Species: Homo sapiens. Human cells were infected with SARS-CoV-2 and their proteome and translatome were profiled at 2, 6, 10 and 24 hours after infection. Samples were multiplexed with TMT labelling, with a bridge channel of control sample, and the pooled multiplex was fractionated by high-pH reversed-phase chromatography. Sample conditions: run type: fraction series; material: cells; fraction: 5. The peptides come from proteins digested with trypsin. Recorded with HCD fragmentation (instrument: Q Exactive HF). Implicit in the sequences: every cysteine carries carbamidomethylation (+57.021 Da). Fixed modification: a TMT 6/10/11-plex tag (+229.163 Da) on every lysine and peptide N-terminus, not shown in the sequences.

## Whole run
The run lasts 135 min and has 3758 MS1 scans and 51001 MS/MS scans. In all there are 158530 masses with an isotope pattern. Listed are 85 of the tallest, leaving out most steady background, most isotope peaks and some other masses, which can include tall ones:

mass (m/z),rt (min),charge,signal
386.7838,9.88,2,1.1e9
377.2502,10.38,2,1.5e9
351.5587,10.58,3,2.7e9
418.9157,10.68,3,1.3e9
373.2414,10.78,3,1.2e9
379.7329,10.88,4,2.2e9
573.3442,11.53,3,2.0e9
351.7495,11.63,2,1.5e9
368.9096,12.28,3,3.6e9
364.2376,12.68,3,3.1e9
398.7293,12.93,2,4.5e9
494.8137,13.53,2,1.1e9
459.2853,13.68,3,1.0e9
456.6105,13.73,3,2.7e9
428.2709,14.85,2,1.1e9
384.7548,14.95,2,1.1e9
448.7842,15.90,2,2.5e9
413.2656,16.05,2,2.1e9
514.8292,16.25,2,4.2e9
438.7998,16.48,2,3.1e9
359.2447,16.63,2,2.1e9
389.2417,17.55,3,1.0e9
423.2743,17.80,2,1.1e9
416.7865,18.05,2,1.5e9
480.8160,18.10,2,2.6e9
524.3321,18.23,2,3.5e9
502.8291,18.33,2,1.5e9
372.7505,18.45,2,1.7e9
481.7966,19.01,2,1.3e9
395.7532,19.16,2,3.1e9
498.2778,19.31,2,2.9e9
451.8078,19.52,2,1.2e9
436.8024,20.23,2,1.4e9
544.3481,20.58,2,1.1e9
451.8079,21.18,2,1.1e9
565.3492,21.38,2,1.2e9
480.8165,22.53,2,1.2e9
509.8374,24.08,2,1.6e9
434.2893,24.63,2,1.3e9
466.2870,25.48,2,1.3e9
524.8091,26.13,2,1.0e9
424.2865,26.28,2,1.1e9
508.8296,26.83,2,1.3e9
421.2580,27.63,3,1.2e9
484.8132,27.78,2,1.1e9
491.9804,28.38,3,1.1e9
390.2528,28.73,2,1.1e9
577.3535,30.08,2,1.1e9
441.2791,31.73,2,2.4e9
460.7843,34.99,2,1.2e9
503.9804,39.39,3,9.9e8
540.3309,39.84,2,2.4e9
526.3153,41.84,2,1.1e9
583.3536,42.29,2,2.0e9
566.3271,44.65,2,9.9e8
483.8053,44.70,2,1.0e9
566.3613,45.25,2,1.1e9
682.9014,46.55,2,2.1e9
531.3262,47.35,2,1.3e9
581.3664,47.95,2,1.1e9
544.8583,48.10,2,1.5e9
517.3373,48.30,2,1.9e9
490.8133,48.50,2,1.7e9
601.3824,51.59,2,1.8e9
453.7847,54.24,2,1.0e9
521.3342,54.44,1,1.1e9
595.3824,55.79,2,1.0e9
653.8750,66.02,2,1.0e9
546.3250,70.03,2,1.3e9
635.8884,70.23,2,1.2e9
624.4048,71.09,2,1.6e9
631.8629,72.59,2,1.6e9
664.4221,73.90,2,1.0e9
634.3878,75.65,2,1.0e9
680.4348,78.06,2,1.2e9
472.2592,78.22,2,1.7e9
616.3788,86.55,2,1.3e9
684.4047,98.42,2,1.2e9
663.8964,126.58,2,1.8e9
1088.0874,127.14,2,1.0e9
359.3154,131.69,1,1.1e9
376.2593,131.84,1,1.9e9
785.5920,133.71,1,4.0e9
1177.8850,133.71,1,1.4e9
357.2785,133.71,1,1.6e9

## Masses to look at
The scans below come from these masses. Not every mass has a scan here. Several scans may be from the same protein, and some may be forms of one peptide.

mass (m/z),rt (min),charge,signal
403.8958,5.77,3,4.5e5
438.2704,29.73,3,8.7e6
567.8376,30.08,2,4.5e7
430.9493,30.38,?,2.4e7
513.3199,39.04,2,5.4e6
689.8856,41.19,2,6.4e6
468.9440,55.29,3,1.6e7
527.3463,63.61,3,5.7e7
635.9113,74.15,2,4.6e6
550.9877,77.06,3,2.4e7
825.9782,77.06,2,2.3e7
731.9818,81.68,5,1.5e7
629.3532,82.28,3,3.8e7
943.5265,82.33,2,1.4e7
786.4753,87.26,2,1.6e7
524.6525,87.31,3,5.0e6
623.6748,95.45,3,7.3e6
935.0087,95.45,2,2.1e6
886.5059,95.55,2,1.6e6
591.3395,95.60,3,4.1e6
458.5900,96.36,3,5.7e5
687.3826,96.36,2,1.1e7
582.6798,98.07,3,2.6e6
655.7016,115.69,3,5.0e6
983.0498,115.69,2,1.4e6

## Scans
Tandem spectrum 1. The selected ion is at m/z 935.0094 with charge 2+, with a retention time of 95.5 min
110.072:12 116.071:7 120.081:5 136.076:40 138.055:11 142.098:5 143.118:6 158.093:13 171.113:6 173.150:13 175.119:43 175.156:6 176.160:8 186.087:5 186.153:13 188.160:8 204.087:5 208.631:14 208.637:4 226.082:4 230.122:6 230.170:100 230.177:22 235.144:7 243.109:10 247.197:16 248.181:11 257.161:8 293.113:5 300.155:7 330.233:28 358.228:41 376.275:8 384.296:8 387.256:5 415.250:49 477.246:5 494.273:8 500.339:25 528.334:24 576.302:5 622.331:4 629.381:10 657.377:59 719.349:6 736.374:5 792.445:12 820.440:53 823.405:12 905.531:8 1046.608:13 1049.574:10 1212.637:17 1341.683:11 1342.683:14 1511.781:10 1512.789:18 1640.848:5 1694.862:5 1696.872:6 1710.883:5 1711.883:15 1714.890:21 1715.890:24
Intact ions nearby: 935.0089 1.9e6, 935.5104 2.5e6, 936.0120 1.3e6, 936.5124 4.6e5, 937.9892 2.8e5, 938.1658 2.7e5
Fragment annotation: y1 at 175.119, y4 at 494.273, y5 at 622.331, y6 at 736.374, y7 at 823.405, y9 at 1049.574, y10 at 1212.637, y11 at 1341.683, y13 at 1511.781, b1 at 358.228, b2 at 415.250, b3 at 528.334, b4 at 657.377, b5 at 820.440, b7 at 1046.608, y1-17 at 158.093, y2-17 at 257.161, y4-17 at 477.246, y6-17 at 719.349, a1 at 330.233, a2 at 387.256, a3 at 500.339, a4 at 629.381, a5 at 792.445, internal-GI-28 at 143.118, internal-GI at 171.113, internal-QG at 186.087, internal-NQ at 243.109, internal-EY at 293.113, internal-GIE at 300.155, imm(Y) at 136.076, cleaved tag at 230.170, y11+i at 1342.683
Possible identities:
1) QGIEYILSNQGYVR 0.99

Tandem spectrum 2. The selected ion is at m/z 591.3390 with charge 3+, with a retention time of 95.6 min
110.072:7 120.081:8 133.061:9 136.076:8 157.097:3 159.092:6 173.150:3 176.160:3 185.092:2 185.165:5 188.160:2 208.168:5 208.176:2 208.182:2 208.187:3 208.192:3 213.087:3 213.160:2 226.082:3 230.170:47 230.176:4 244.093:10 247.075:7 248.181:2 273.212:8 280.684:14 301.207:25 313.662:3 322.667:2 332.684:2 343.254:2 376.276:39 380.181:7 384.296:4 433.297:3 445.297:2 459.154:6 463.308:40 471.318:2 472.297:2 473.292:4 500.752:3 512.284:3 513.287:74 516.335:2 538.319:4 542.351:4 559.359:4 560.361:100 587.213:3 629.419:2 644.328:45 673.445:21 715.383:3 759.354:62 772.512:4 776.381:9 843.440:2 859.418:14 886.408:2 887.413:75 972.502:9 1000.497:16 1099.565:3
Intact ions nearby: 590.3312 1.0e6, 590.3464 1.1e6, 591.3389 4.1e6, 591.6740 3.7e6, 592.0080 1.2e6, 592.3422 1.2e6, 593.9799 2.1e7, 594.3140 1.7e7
Fragment annotation: y1 at 376.276, y2 at 463.308, y3 at 560.361, y3^2 at 280.684, y4 at 673.445, y5 at 772.512, b1 at 301.207, b3 at 513.287, b4 at 644.328, b5 at 759.354, b6 at 887.413, b7 at 1000.497, b8 at 1099.565, y2-18 at 445.297, y3-18 at 542.351, a1 at 273.212, a6 at 859.418, a7 at 972.502, internal-PS-28 at 157.097, internal-PS at 185.092, internal-LV-28 at 185.165, internal-PD at 213.087, internal-LV at 213.160, internal-DQ at 244.093, internal-DM at 247.075, internal-PDMD at 459.154, internal-PDMDQ at 587.213, cleaved tag at 230.170
Possible identities:
1) APDMDQLVLPSK 0.99

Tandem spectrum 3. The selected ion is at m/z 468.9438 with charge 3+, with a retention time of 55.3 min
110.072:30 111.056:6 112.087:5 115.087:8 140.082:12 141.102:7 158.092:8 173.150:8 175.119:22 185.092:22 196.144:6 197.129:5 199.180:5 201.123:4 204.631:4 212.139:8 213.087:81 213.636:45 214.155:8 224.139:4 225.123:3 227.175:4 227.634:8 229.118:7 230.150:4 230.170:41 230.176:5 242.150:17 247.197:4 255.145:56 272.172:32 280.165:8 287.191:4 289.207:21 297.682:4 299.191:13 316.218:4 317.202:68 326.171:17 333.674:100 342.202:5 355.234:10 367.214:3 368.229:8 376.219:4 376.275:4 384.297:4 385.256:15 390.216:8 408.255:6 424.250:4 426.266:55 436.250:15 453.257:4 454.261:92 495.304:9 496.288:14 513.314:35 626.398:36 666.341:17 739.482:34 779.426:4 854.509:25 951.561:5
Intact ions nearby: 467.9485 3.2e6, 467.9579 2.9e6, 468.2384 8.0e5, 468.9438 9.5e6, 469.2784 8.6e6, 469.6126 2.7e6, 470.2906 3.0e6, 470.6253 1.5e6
Fragment annotation: y1 at 175.119, y2 at 272.172, y3 at 385.256, y4 at 513.314, y5 at 626.398, y6 at 739.482, y7 at 854.509, y8 at 951.561, b1 at 317.202, b2 at 454.261, b2^2 at 227.634, b4 at 666.341, b4^2 at 333.674, b5 at 779.426, b5^2 at 390.216, y1-17 at 158.092, y2-17 at 255.145, y3-17 at 368.229, y4-18 at 495.304, y4-17 at 496.288, b2-18 at 436.250, a1 at 289.207, a2 at 426.266, internal-PD-28 at 185.092, internal-LL-28 at 199.180, internal-DL-28 at 201.123, internal-PD at 213.087, internal-LQ-28 at 214.155, internal-LL at 227.175, internal-DL at 229.118, internal-LQ at 242.150, internal-PDL at 326.171, internal-DLL at 342.202, internal-LLQ at 355.234, imm(H) at 110.072, imm(R-17) at 112.087, cleaved tag at 230.170
Possible identities:
1) SHPDLLQLPR 0.99

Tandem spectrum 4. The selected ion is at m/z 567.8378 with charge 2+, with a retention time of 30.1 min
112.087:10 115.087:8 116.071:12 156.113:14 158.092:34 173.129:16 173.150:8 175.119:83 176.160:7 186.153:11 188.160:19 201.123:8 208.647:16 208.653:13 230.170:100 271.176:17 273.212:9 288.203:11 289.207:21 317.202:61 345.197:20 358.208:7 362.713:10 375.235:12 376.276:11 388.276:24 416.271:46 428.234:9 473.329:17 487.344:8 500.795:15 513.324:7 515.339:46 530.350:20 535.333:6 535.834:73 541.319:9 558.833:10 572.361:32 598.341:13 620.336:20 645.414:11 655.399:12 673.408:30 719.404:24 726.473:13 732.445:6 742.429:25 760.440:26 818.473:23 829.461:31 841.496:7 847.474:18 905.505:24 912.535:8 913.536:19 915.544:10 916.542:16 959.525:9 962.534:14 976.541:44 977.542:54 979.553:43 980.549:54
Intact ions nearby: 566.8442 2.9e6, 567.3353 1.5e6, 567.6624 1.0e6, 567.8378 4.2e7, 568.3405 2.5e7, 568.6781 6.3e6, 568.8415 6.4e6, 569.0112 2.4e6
Fragment annotation: y1 at 175.119, y2 at 288.203, y3 at 375.235, y6 at 620.336, y7 at 719.404, y8 at 818.473, b1 at 317.202, b2 at 416.271, b3 at 515.339, b4 at 572.361, b5 at 673.408, b6 at 760.440, b7 at 847.474, y1-17 at 158.092, y2-17 at 271.176, y3-17 at 358.208, b5-18 at 655.399, b6-18 at 742.429, b7-18 at 829.461, a1 at 289.207, a2 at 388.276, a3 at 487.344, a5 at 645.414, a6 at 732.445, precursor-18^2 at 558.833, internal-SL-28 at 173.129, internal-SL at 201.123, imm(R-17) at 112.087, cleaved tag at 230.170
Possible identities:
1) SVVGTSSLR 0.99

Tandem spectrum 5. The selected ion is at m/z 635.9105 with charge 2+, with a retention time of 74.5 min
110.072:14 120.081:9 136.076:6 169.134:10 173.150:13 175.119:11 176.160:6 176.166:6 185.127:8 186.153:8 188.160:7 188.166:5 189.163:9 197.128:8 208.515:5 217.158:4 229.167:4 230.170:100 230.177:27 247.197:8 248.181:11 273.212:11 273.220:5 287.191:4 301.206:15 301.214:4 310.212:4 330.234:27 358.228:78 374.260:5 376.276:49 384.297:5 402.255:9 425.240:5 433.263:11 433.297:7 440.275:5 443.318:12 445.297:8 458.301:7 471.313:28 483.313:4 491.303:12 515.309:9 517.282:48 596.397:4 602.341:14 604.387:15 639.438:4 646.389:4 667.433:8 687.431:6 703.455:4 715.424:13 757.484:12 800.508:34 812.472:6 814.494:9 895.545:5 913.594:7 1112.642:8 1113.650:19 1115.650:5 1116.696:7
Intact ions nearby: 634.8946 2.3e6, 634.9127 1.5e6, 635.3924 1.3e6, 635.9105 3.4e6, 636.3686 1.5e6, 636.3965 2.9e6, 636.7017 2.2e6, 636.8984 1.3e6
Fragment annotation: y1 at 376.276, y2 at 491.303, y3 at 604.387, y4 at 703.455, y5 at 800.508, y6 at 913.594, b1 at 358.228, b2 at 471.313, b4 at 667.433, b6 at 895.545, a1 at 330.234, a2 at 443.318, a4 at 639.438, internal-LPV at 310.212, internal-PVLD at 425.240, cleaved tag at 230.170
Possible identities:
1) QLPVLDK 0.99

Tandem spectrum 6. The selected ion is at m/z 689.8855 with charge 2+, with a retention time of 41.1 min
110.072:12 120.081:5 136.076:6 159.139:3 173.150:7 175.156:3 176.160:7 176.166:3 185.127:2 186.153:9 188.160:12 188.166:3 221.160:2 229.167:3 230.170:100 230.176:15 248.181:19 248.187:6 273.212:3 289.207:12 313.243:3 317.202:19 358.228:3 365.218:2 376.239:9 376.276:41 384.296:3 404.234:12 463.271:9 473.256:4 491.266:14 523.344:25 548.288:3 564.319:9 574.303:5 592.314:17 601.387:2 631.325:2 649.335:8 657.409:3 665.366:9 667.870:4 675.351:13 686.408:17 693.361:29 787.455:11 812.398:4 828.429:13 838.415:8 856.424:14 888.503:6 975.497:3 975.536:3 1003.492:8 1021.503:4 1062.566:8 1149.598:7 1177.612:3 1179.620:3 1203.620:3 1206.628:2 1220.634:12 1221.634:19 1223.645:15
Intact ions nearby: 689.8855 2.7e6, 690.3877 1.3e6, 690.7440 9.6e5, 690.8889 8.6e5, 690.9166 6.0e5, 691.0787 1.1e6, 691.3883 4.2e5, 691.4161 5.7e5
Fragment annotation: y1 at 376.276, y2 at 523.344, y3 at 686.408, y4 at 787.455, y5 at 888.503, y6 at 975.536, y7 at 1062.566, b1 at 317.202, b2 at 404.234, b3 at 491.266, b4 at 592.314, b5 at 693.361, b6 at 856.424, b7 at 1003.492, b3-18 at 473.256, b4-18 at 574.303, b5-18 at 675.351, b6-18 at 838.415, a1 at 289.207, a2 at 376.239, a3 at 463.271, a4 at 564.319, a5 at 665.366, a6 at 828.429, a7 at 975.497, imm(F) at 120.081, imm(Y) at 136.076, cleaved tag at 230.170
Possible identities:
1) SSSTTYFK 0.99

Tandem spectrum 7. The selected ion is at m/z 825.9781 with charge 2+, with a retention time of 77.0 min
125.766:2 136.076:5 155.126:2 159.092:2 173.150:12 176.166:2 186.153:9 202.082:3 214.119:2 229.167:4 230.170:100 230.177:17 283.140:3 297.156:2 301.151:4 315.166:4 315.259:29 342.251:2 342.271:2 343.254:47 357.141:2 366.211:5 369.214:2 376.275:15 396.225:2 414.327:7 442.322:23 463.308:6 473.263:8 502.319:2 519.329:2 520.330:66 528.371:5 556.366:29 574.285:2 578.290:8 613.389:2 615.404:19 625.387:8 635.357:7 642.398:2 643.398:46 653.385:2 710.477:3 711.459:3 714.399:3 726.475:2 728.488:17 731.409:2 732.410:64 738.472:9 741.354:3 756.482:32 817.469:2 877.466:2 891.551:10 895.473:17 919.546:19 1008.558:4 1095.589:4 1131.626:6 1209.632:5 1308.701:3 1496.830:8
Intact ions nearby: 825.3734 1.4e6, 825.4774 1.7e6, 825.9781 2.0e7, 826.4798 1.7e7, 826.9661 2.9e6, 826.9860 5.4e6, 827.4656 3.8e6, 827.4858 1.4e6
Fragment annotation: y1 at 376.275, y2 at 463.308, y3 at 520.330, y4 at 635.357, y5 at 732.410, y6 at 895.473, y7 at 1008.558, y8 at 1095.589, y9 at 1209.632, y10 at 1308.701, b1 at 343.254, b2 at 442.322, b3 at 556.366, b4 at 643.398, b5 at 756.482, b6 at 919.546, b8 at 1131.626, y3-18 at 502.319, y5-18 at 714.399, y6-18 at 877.466, b4-18 at 625.387, b5-18 at 738.472, a1 at 315.259, a2 at 414.327, a3 at 528.371, a4 at 615.404, a5 at 728.488, a6 at 891.551, precursor-17^2 at 817.469, internal-NS at 202.082, internal-VN at 214.119, internal-VNS-18 at 283.140, internal-NSL-18 at 297.156, internal-VNS at 301.151, internal-NSL at 315.166, internal-PDGS at 357.141, imm(Y) at 136.076, cleaved tag at 230.170
Possible identities:
1) LVNSLYPDGSK 0.99

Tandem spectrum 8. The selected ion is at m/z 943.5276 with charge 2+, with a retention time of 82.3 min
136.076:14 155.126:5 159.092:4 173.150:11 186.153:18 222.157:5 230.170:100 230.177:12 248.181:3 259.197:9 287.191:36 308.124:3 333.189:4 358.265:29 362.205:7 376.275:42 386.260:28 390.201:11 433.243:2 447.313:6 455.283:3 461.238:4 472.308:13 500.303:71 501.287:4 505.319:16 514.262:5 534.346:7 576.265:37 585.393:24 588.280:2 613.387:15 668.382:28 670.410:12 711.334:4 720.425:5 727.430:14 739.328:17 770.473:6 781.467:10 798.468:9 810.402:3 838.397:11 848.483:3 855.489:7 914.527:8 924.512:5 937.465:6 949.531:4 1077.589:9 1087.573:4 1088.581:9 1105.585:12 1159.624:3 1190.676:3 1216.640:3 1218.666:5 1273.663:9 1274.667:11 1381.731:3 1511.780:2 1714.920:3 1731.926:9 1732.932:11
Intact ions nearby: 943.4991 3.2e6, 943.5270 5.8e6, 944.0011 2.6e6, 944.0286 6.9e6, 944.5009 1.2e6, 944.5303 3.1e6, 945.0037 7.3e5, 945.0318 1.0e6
Fragment annotation: y1 at 376.275, y2 at 505.319, y3 at 668.382, y4 at 781.467, y7 at 1088.581, y8 at 1159.624, y9 at 1216.640, y10 at 1273.663, b1 at 287.191, b2 at 386.260, b3 at 500.303, b4 at 613.387, b5 at 670.410, b6 at 727.430, b7 at 798.468, b8 at 855.489, b10 at 1105.585, b11 at 1218.666, b12 at 1381.731, b9-18 at 924.512, b10-18 at 1087.573, a1 at 259.197, a2 at 358.265, a3 at 472.308, a4 at 585.393, a7 at 770.473, a10 at 1077.589, a11 at 1190.676, internal-GSY at 308.124, imm(Y) at 136.076, cleaved tag at 230.170, y10+i at 1274.667
Possible identities:
1) GVNIGGAGSYIYEK 0.99

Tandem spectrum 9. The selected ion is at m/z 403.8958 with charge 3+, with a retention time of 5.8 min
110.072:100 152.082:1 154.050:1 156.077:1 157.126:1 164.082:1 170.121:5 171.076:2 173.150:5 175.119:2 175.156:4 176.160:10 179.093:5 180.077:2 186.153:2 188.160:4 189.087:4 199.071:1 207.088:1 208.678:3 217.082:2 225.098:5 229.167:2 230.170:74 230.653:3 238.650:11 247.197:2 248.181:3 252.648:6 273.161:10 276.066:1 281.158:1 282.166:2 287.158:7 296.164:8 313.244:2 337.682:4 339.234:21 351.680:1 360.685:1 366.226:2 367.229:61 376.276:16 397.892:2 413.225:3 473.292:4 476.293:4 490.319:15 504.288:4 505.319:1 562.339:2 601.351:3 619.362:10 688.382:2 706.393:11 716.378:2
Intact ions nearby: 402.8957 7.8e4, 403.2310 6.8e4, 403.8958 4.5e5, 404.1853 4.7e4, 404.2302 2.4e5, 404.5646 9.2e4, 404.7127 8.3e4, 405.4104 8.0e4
Fragment annotation: y1 at 376.276, y2 at 505.319, y3 at 562.339, y4 at 619.362, y5 at 706.393, b1 at 367.229, b2 at 504.288, b2^2 at 252.648, b3^2 at 296.164, y3-17^2 at 273.161, y4-18 at 601.351, y5-18 at 688.382, y6-18^2 at 413.225, b3-18^2 at 287.158, a1 at 339.234, a2 at 476.293, precursor-18^3 at 397.892, internal-HS-18 at 207.088, internal-HS at 225.098, imm(H) at 110.072, cleaved tag at 230.170
Possible identities:
1) HHSGGEK 0.99

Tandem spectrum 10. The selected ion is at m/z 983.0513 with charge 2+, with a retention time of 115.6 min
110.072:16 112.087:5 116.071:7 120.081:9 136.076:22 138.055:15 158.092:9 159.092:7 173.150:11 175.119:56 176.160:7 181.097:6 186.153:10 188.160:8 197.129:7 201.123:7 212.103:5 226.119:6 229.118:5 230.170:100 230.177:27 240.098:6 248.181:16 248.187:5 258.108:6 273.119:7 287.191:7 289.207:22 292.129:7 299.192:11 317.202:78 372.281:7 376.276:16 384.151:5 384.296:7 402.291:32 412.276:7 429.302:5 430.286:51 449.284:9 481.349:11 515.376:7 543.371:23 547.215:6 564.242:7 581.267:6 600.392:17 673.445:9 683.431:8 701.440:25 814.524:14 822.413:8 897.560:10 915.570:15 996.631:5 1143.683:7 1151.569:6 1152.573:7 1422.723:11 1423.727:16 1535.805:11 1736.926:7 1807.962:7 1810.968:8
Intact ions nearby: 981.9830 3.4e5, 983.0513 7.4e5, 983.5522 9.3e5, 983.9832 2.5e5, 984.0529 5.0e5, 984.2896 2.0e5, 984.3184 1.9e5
Fragment annotation: y1 at 175.119, y4 at 581.267, y6 at 822.413, y9 at 1151.569, y12 at 1422.723, y13 at 1535.805, b1 at 317.202, b2 at 430.286, b3 at 543.371, b4 at 600.392, b5 at 701.440, b6 at 814.524, b7 at 915.570, b9 at 1143.683, y1-17 at 158.092, y2-17 at 273.119, y4-17 at 564.242, b2-18 at 412.276, b5-18 at 683.431, b7-18 at 897.560, b8-18 at 996.631, a1 at 289.207, a2 at 402.291, a3 at 515.376, a5 at 673.445, internal-TV at 201.123, internal-VE at 229.118, internal-EQ-18 at 240.098, internal-EQ at 258.108, internal-YQ at 292.129, imm(R-17) at 112.087, imm(Y) at 136.076, cleaved tag at 230.170, y9+i at 1152.573, y12+i at 1423.727
Possible identities:
1) SILGTLTVEQIYQDR 0.99

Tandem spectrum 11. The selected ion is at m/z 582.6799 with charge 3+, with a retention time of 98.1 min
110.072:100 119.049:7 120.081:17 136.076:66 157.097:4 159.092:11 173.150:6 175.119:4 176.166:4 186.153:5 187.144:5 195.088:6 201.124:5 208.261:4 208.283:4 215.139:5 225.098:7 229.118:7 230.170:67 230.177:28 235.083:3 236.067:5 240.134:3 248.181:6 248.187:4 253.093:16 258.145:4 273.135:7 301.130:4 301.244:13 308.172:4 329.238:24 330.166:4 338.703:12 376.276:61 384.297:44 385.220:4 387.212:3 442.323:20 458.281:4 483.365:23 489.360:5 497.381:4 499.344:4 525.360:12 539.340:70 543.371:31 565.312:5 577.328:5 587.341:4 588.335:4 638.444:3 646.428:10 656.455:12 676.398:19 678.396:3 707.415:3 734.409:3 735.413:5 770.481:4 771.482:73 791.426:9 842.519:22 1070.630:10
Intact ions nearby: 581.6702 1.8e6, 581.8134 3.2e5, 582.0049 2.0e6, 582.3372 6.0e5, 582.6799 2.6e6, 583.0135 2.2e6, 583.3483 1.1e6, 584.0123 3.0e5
Fragment annotation: y1 at 376.276, y2 at 539.340, y3 at 676.398, y3^2 at 338.703, y4 at 791.426, b1 at 329.238, b2 at 442.323, b3 at 543.371, b4 at 656.455, b5 at 771.482, b6 at 842.519, b8 at 1070.630, y4-18^2 at 387.212, b3-18 at 525.360, b4-18 at 638.444, a1 at 301.244, internal-LT-28 at 187.144, internal-LD-28 at 201.124, internal-LT at 215.139, internal-DH-28 at 225.098, internal-LD at 229.118, internal-DH at 253.093, internal-HY-28 at 273.135, internal-HY at 301.130, internal-TLD at 330.166, imm(H) at 110.072, imm(Y) at 136.076, cleaved tag at 230.170
Possible identities:
1) VLTLDALDHYK 0.99

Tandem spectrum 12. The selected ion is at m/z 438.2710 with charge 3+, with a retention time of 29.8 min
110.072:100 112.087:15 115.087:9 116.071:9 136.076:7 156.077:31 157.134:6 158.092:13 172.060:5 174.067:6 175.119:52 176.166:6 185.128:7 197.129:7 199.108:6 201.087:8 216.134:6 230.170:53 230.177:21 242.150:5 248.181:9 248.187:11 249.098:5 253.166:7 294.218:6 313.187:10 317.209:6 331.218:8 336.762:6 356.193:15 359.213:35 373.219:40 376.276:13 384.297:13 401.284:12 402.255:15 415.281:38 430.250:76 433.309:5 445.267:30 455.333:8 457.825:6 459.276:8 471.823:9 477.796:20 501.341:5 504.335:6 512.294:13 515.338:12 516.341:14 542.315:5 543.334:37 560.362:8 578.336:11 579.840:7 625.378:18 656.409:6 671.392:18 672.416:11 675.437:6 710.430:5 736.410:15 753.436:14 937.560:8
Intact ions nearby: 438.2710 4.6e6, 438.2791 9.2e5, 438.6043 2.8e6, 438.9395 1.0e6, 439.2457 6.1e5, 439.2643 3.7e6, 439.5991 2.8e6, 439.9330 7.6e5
Fragment annotation: y1 at 175.119, y3 at 373.219, y8^2 at 477.796, b1 at 359.213, b2 at 430.250, b3 at 543.334, b4 at 671.392, y1-17 at 158.092, y3-17 at 356.193, y4-17 at 512.294, y5-17 at 625.378, y6-17 at 753.436, y8-17 at 937.560, a1 at 331.218, a2 at 402.255, a3 at 515.338, internal-AL-28 at 157.134, internal-AL at 185.128, internal-PT at 199.108, internal-LQ at 242.150, internal-ALQ at 313.187, imm(R-17) at 112.087, cleaved tag at 230.170
Possible identities:
1) EALQLRPTR 0.90

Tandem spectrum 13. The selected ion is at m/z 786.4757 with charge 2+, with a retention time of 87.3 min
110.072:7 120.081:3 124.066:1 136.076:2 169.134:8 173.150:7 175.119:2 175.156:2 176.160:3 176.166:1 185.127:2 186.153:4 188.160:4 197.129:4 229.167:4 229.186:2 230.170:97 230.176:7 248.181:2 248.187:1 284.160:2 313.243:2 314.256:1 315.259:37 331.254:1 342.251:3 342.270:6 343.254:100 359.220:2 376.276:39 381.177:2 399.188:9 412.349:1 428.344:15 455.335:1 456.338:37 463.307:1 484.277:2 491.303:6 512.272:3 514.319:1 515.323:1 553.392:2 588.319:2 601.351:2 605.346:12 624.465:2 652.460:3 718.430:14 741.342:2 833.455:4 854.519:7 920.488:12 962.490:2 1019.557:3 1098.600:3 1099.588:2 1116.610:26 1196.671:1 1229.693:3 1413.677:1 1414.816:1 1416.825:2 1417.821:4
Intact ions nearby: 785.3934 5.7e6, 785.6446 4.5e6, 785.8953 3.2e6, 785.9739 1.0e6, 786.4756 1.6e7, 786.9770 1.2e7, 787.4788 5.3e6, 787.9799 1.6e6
Fragment annotation: y1 at 376.276, y2 at 491.303, y3 at 605.346, y4 at 718.430, y5 at 833.455, y6 at 920.488, y7 at 1019.557, y8 at 1116.610, y9 at 1229.693, b1 at 343.254, b2 at 456.338, b3 at 553.392, b4 at 652.460, b6 at 854.519, b9 at 1196.671, y3-17 at 588.319, y8-18 at 1098.600, y8-17 at 1099.588, a1 at 315.259, a2 at 428.344, a4 at 624.465, internal-PV-28 at 169.134, internal-PV at 197.129, internal-PVS at 284.160, internal-PVSD at 399.188, internal-PVSDI at 512.272, cleaved tag at 230.170
Possible identities:
1) LIPVSDINDK 0.99

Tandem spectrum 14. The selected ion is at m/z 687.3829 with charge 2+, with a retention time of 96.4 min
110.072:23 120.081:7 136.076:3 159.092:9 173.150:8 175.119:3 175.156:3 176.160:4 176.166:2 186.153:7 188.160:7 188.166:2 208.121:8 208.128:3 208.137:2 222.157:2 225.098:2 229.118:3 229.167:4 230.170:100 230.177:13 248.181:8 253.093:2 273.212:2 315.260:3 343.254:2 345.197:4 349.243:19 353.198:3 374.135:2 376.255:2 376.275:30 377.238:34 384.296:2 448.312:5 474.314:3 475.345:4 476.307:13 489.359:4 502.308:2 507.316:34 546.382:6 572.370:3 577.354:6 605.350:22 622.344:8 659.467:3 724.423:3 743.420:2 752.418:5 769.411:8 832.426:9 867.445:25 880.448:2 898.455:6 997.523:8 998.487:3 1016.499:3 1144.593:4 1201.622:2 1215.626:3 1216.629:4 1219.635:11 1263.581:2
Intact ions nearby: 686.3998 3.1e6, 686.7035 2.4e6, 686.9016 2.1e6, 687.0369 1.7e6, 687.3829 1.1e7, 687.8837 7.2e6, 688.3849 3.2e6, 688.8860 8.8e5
Fragment annotation: y1 at 376.275, y2 at 507.316, y3 at 622.344, y4 at 769.411, y5 at 898.455, y6 at 997.523, b1 at 377.238, b2 at 476.307, b3 at 605.350, b4 at 752.418, b5 at 867.445, b6 at 998.487, y5-18 at 880.448, a1 at 349.243, a2 at 448.312, a3 at 577.354, a4 at 724.423, internal-VE at 229.118, imm(F) at 120.081, cleaved tag at 230.170
Possible identities:
1) FVEFDMK 0.99

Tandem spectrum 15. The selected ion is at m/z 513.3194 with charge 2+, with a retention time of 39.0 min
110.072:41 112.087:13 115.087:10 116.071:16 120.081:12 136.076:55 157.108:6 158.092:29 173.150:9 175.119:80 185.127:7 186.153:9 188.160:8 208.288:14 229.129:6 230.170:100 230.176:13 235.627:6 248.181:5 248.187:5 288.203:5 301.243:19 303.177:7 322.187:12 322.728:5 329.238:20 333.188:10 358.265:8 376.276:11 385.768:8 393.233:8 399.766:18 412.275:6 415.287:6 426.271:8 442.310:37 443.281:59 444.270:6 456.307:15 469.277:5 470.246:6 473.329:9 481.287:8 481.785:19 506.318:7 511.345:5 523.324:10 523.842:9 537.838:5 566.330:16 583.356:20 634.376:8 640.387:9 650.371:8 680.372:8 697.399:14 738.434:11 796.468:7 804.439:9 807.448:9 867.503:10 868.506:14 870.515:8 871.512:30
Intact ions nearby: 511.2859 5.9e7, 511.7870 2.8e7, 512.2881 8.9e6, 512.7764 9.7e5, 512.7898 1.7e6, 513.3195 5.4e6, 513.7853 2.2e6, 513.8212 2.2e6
Fragment annotation: y1 at 175.119, y2 at 288.203, y5 at 583.356, y6 at 697.399, b1 at 329.238, b2 at 443.281, b5 at 738.434, y1-18 at 157.108, y1-17 at 158.092, y4-17 at 469.277, y5-17 at 566.330, y6-17 at 680.372, a1 at 301.243, a2 at 415.287, imm(R-17) at 112.087, cleaved tag at 230.170
Possible identities:
1) VNPPTLR 0.90

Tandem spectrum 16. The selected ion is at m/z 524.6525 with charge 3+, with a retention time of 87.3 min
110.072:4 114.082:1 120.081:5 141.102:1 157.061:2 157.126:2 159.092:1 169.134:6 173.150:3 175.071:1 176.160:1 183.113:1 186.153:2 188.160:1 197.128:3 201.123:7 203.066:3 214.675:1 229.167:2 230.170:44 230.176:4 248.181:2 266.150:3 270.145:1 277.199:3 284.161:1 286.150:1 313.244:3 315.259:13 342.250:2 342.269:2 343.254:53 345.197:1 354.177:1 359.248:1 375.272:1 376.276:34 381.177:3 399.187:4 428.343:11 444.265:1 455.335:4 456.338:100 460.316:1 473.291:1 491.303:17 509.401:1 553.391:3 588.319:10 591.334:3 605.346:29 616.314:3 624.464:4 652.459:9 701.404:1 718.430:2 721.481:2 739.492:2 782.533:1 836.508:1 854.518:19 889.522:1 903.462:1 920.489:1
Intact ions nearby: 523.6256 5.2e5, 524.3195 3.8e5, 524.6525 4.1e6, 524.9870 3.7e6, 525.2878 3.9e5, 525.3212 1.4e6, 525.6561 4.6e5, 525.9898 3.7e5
The same neutral mass as scan 13, in a different charge state and at about the same time. Recurring here: that scan's b3, b4, b6, y1, y2, y3, y4 and y6.
Fragment annotation: y1 at 376.276, y2 at 491.303, y3 at 605.346, y4 at 718.430, y6 at 920.489, b1 at 343.254, b2 at 456.338, b3 at 553.391, b4 at 652.459, b5 at 739.492, b6 at 854.518, y1-17 at 359.248, y2-18 at 473.291, y3-17 at 588.319, y4-17 at 701.404, y6-17 at 903.462, b5-18 at 721.481, b6-18 at 836.508, a1 at 315.259, a2 at 428.343, a4 at 624.464, internal-PV-28 at 169.134, internal-SD-28 at 175.071, internal-PV at 197.128, internal-SD at 203.066, internal-PVS-18 at 266.150, internal-PVS at 284.161, internal-PVSD at 399.187, cleaved tag at 230.170
Possible identities:
1) LIPVSDINDK 0.99

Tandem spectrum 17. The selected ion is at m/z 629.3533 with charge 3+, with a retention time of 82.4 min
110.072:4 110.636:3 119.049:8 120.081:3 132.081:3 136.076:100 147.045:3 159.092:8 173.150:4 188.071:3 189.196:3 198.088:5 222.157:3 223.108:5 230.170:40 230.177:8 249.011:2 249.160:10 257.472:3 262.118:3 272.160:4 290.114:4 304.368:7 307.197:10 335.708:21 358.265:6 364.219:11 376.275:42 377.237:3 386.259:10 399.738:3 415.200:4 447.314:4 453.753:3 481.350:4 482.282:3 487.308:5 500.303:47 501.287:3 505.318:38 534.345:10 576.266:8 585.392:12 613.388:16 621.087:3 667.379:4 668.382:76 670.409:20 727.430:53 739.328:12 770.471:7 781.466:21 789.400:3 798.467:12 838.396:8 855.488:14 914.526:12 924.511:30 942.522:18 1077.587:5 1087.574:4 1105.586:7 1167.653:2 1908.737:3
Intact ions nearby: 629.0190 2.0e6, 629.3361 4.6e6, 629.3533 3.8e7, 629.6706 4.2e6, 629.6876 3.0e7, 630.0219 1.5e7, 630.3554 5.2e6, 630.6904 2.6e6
The same neutral mass as scan 8, at another charge and at about the same time. Shared peaks include scan 8's b6, b7, b8, b10, y1, y2, y3 and y4.
Fragment annotation: y1 at 376.275, y2 at 505.318, y3 at 668.382, y4 at 781.466, b2 at 386.259, b3 at 500.303, b4 at 613.388, b5 at 670.409, b6 at 727.430, b7 at 798.467, b8 at 855.488, b9 at 942.522, b10 at 1105.586, y2-18 at 487.308, b9-18 at 924.511, b10-18 at 1087.574, a2 at 358.265, a4 at 585.392, a7 at 770.471, a9 at 914.526, a10 at 1077.587, imm(Y) at 136.076, cleaved tag at 230.170
Possible identities:
1) GVNIGGAGSYIYEK 0.99

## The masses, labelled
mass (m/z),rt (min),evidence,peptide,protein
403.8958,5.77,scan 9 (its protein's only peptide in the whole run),HHSGGEK,POP1 (rests on one peptide)
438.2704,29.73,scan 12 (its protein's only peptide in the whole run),EALQLRPTR,TRPT1 (rests on one peptide)
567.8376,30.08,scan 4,SVVGTSSLR,HMBS
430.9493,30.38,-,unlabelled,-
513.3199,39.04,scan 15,VNPPTLR,INF2
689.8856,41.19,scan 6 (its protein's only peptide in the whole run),SSSTTYFK,ADGRG6 (rests on one peptide)
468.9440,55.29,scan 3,SHPDLLQLPR,INF2
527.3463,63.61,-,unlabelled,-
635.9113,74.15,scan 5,QLPVLDK,MAP1LC3B2 (or a close relative)
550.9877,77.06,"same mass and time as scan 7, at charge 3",LVNSLYPDGSK,TAGLN
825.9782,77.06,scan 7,LVNSLYPDGSK,TAGLN
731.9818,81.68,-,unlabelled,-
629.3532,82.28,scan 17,GVNIGGAGSYIYEK,CRIP2
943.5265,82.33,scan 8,GVNIGGAGSYIYEK,CRIP2
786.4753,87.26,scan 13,LIPVSDINDK,PPAT
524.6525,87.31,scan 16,LIPVSDINDK,PPAT
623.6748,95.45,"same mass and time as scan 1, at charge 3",QGIEYILSNQGYVR,INF2
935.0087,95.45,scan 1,QGIEYILSNQGYVR,INF2
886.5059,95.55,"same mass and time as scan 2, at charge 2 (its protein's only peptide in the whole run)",APDMDQLVLPSK,MTARC2 (rests on one peptide)
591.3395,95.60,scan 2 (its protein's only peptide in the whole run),APDMDQLVLPSK,MTARC2 (rests on one peptide)
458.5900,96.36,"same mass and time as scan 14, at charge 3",FVEFDMK,LIMS1 (or a close relative)
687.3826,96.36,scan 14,FVEFDMK,LIMS1 (or a close relative)
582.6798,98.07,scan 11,VLTLDALDHYK,INF2
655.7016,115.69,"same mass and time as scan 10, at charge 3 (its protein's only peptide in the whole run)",SILGTLTVEQIYQDR,FLOT2 (rests on one peptide)
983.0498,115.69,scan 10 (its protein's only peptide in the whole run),SILGTLTVEQIYQDR,FLOT2 (rests on one peptide)

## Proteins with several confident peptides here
- Scans 1, 3, 11 and 15: 4 peptides of Inverted formin-2 (INF2, Q27J81). These scans cover residues 113-126, 159-169, 557-563 and 811-820 of its 1249 residues.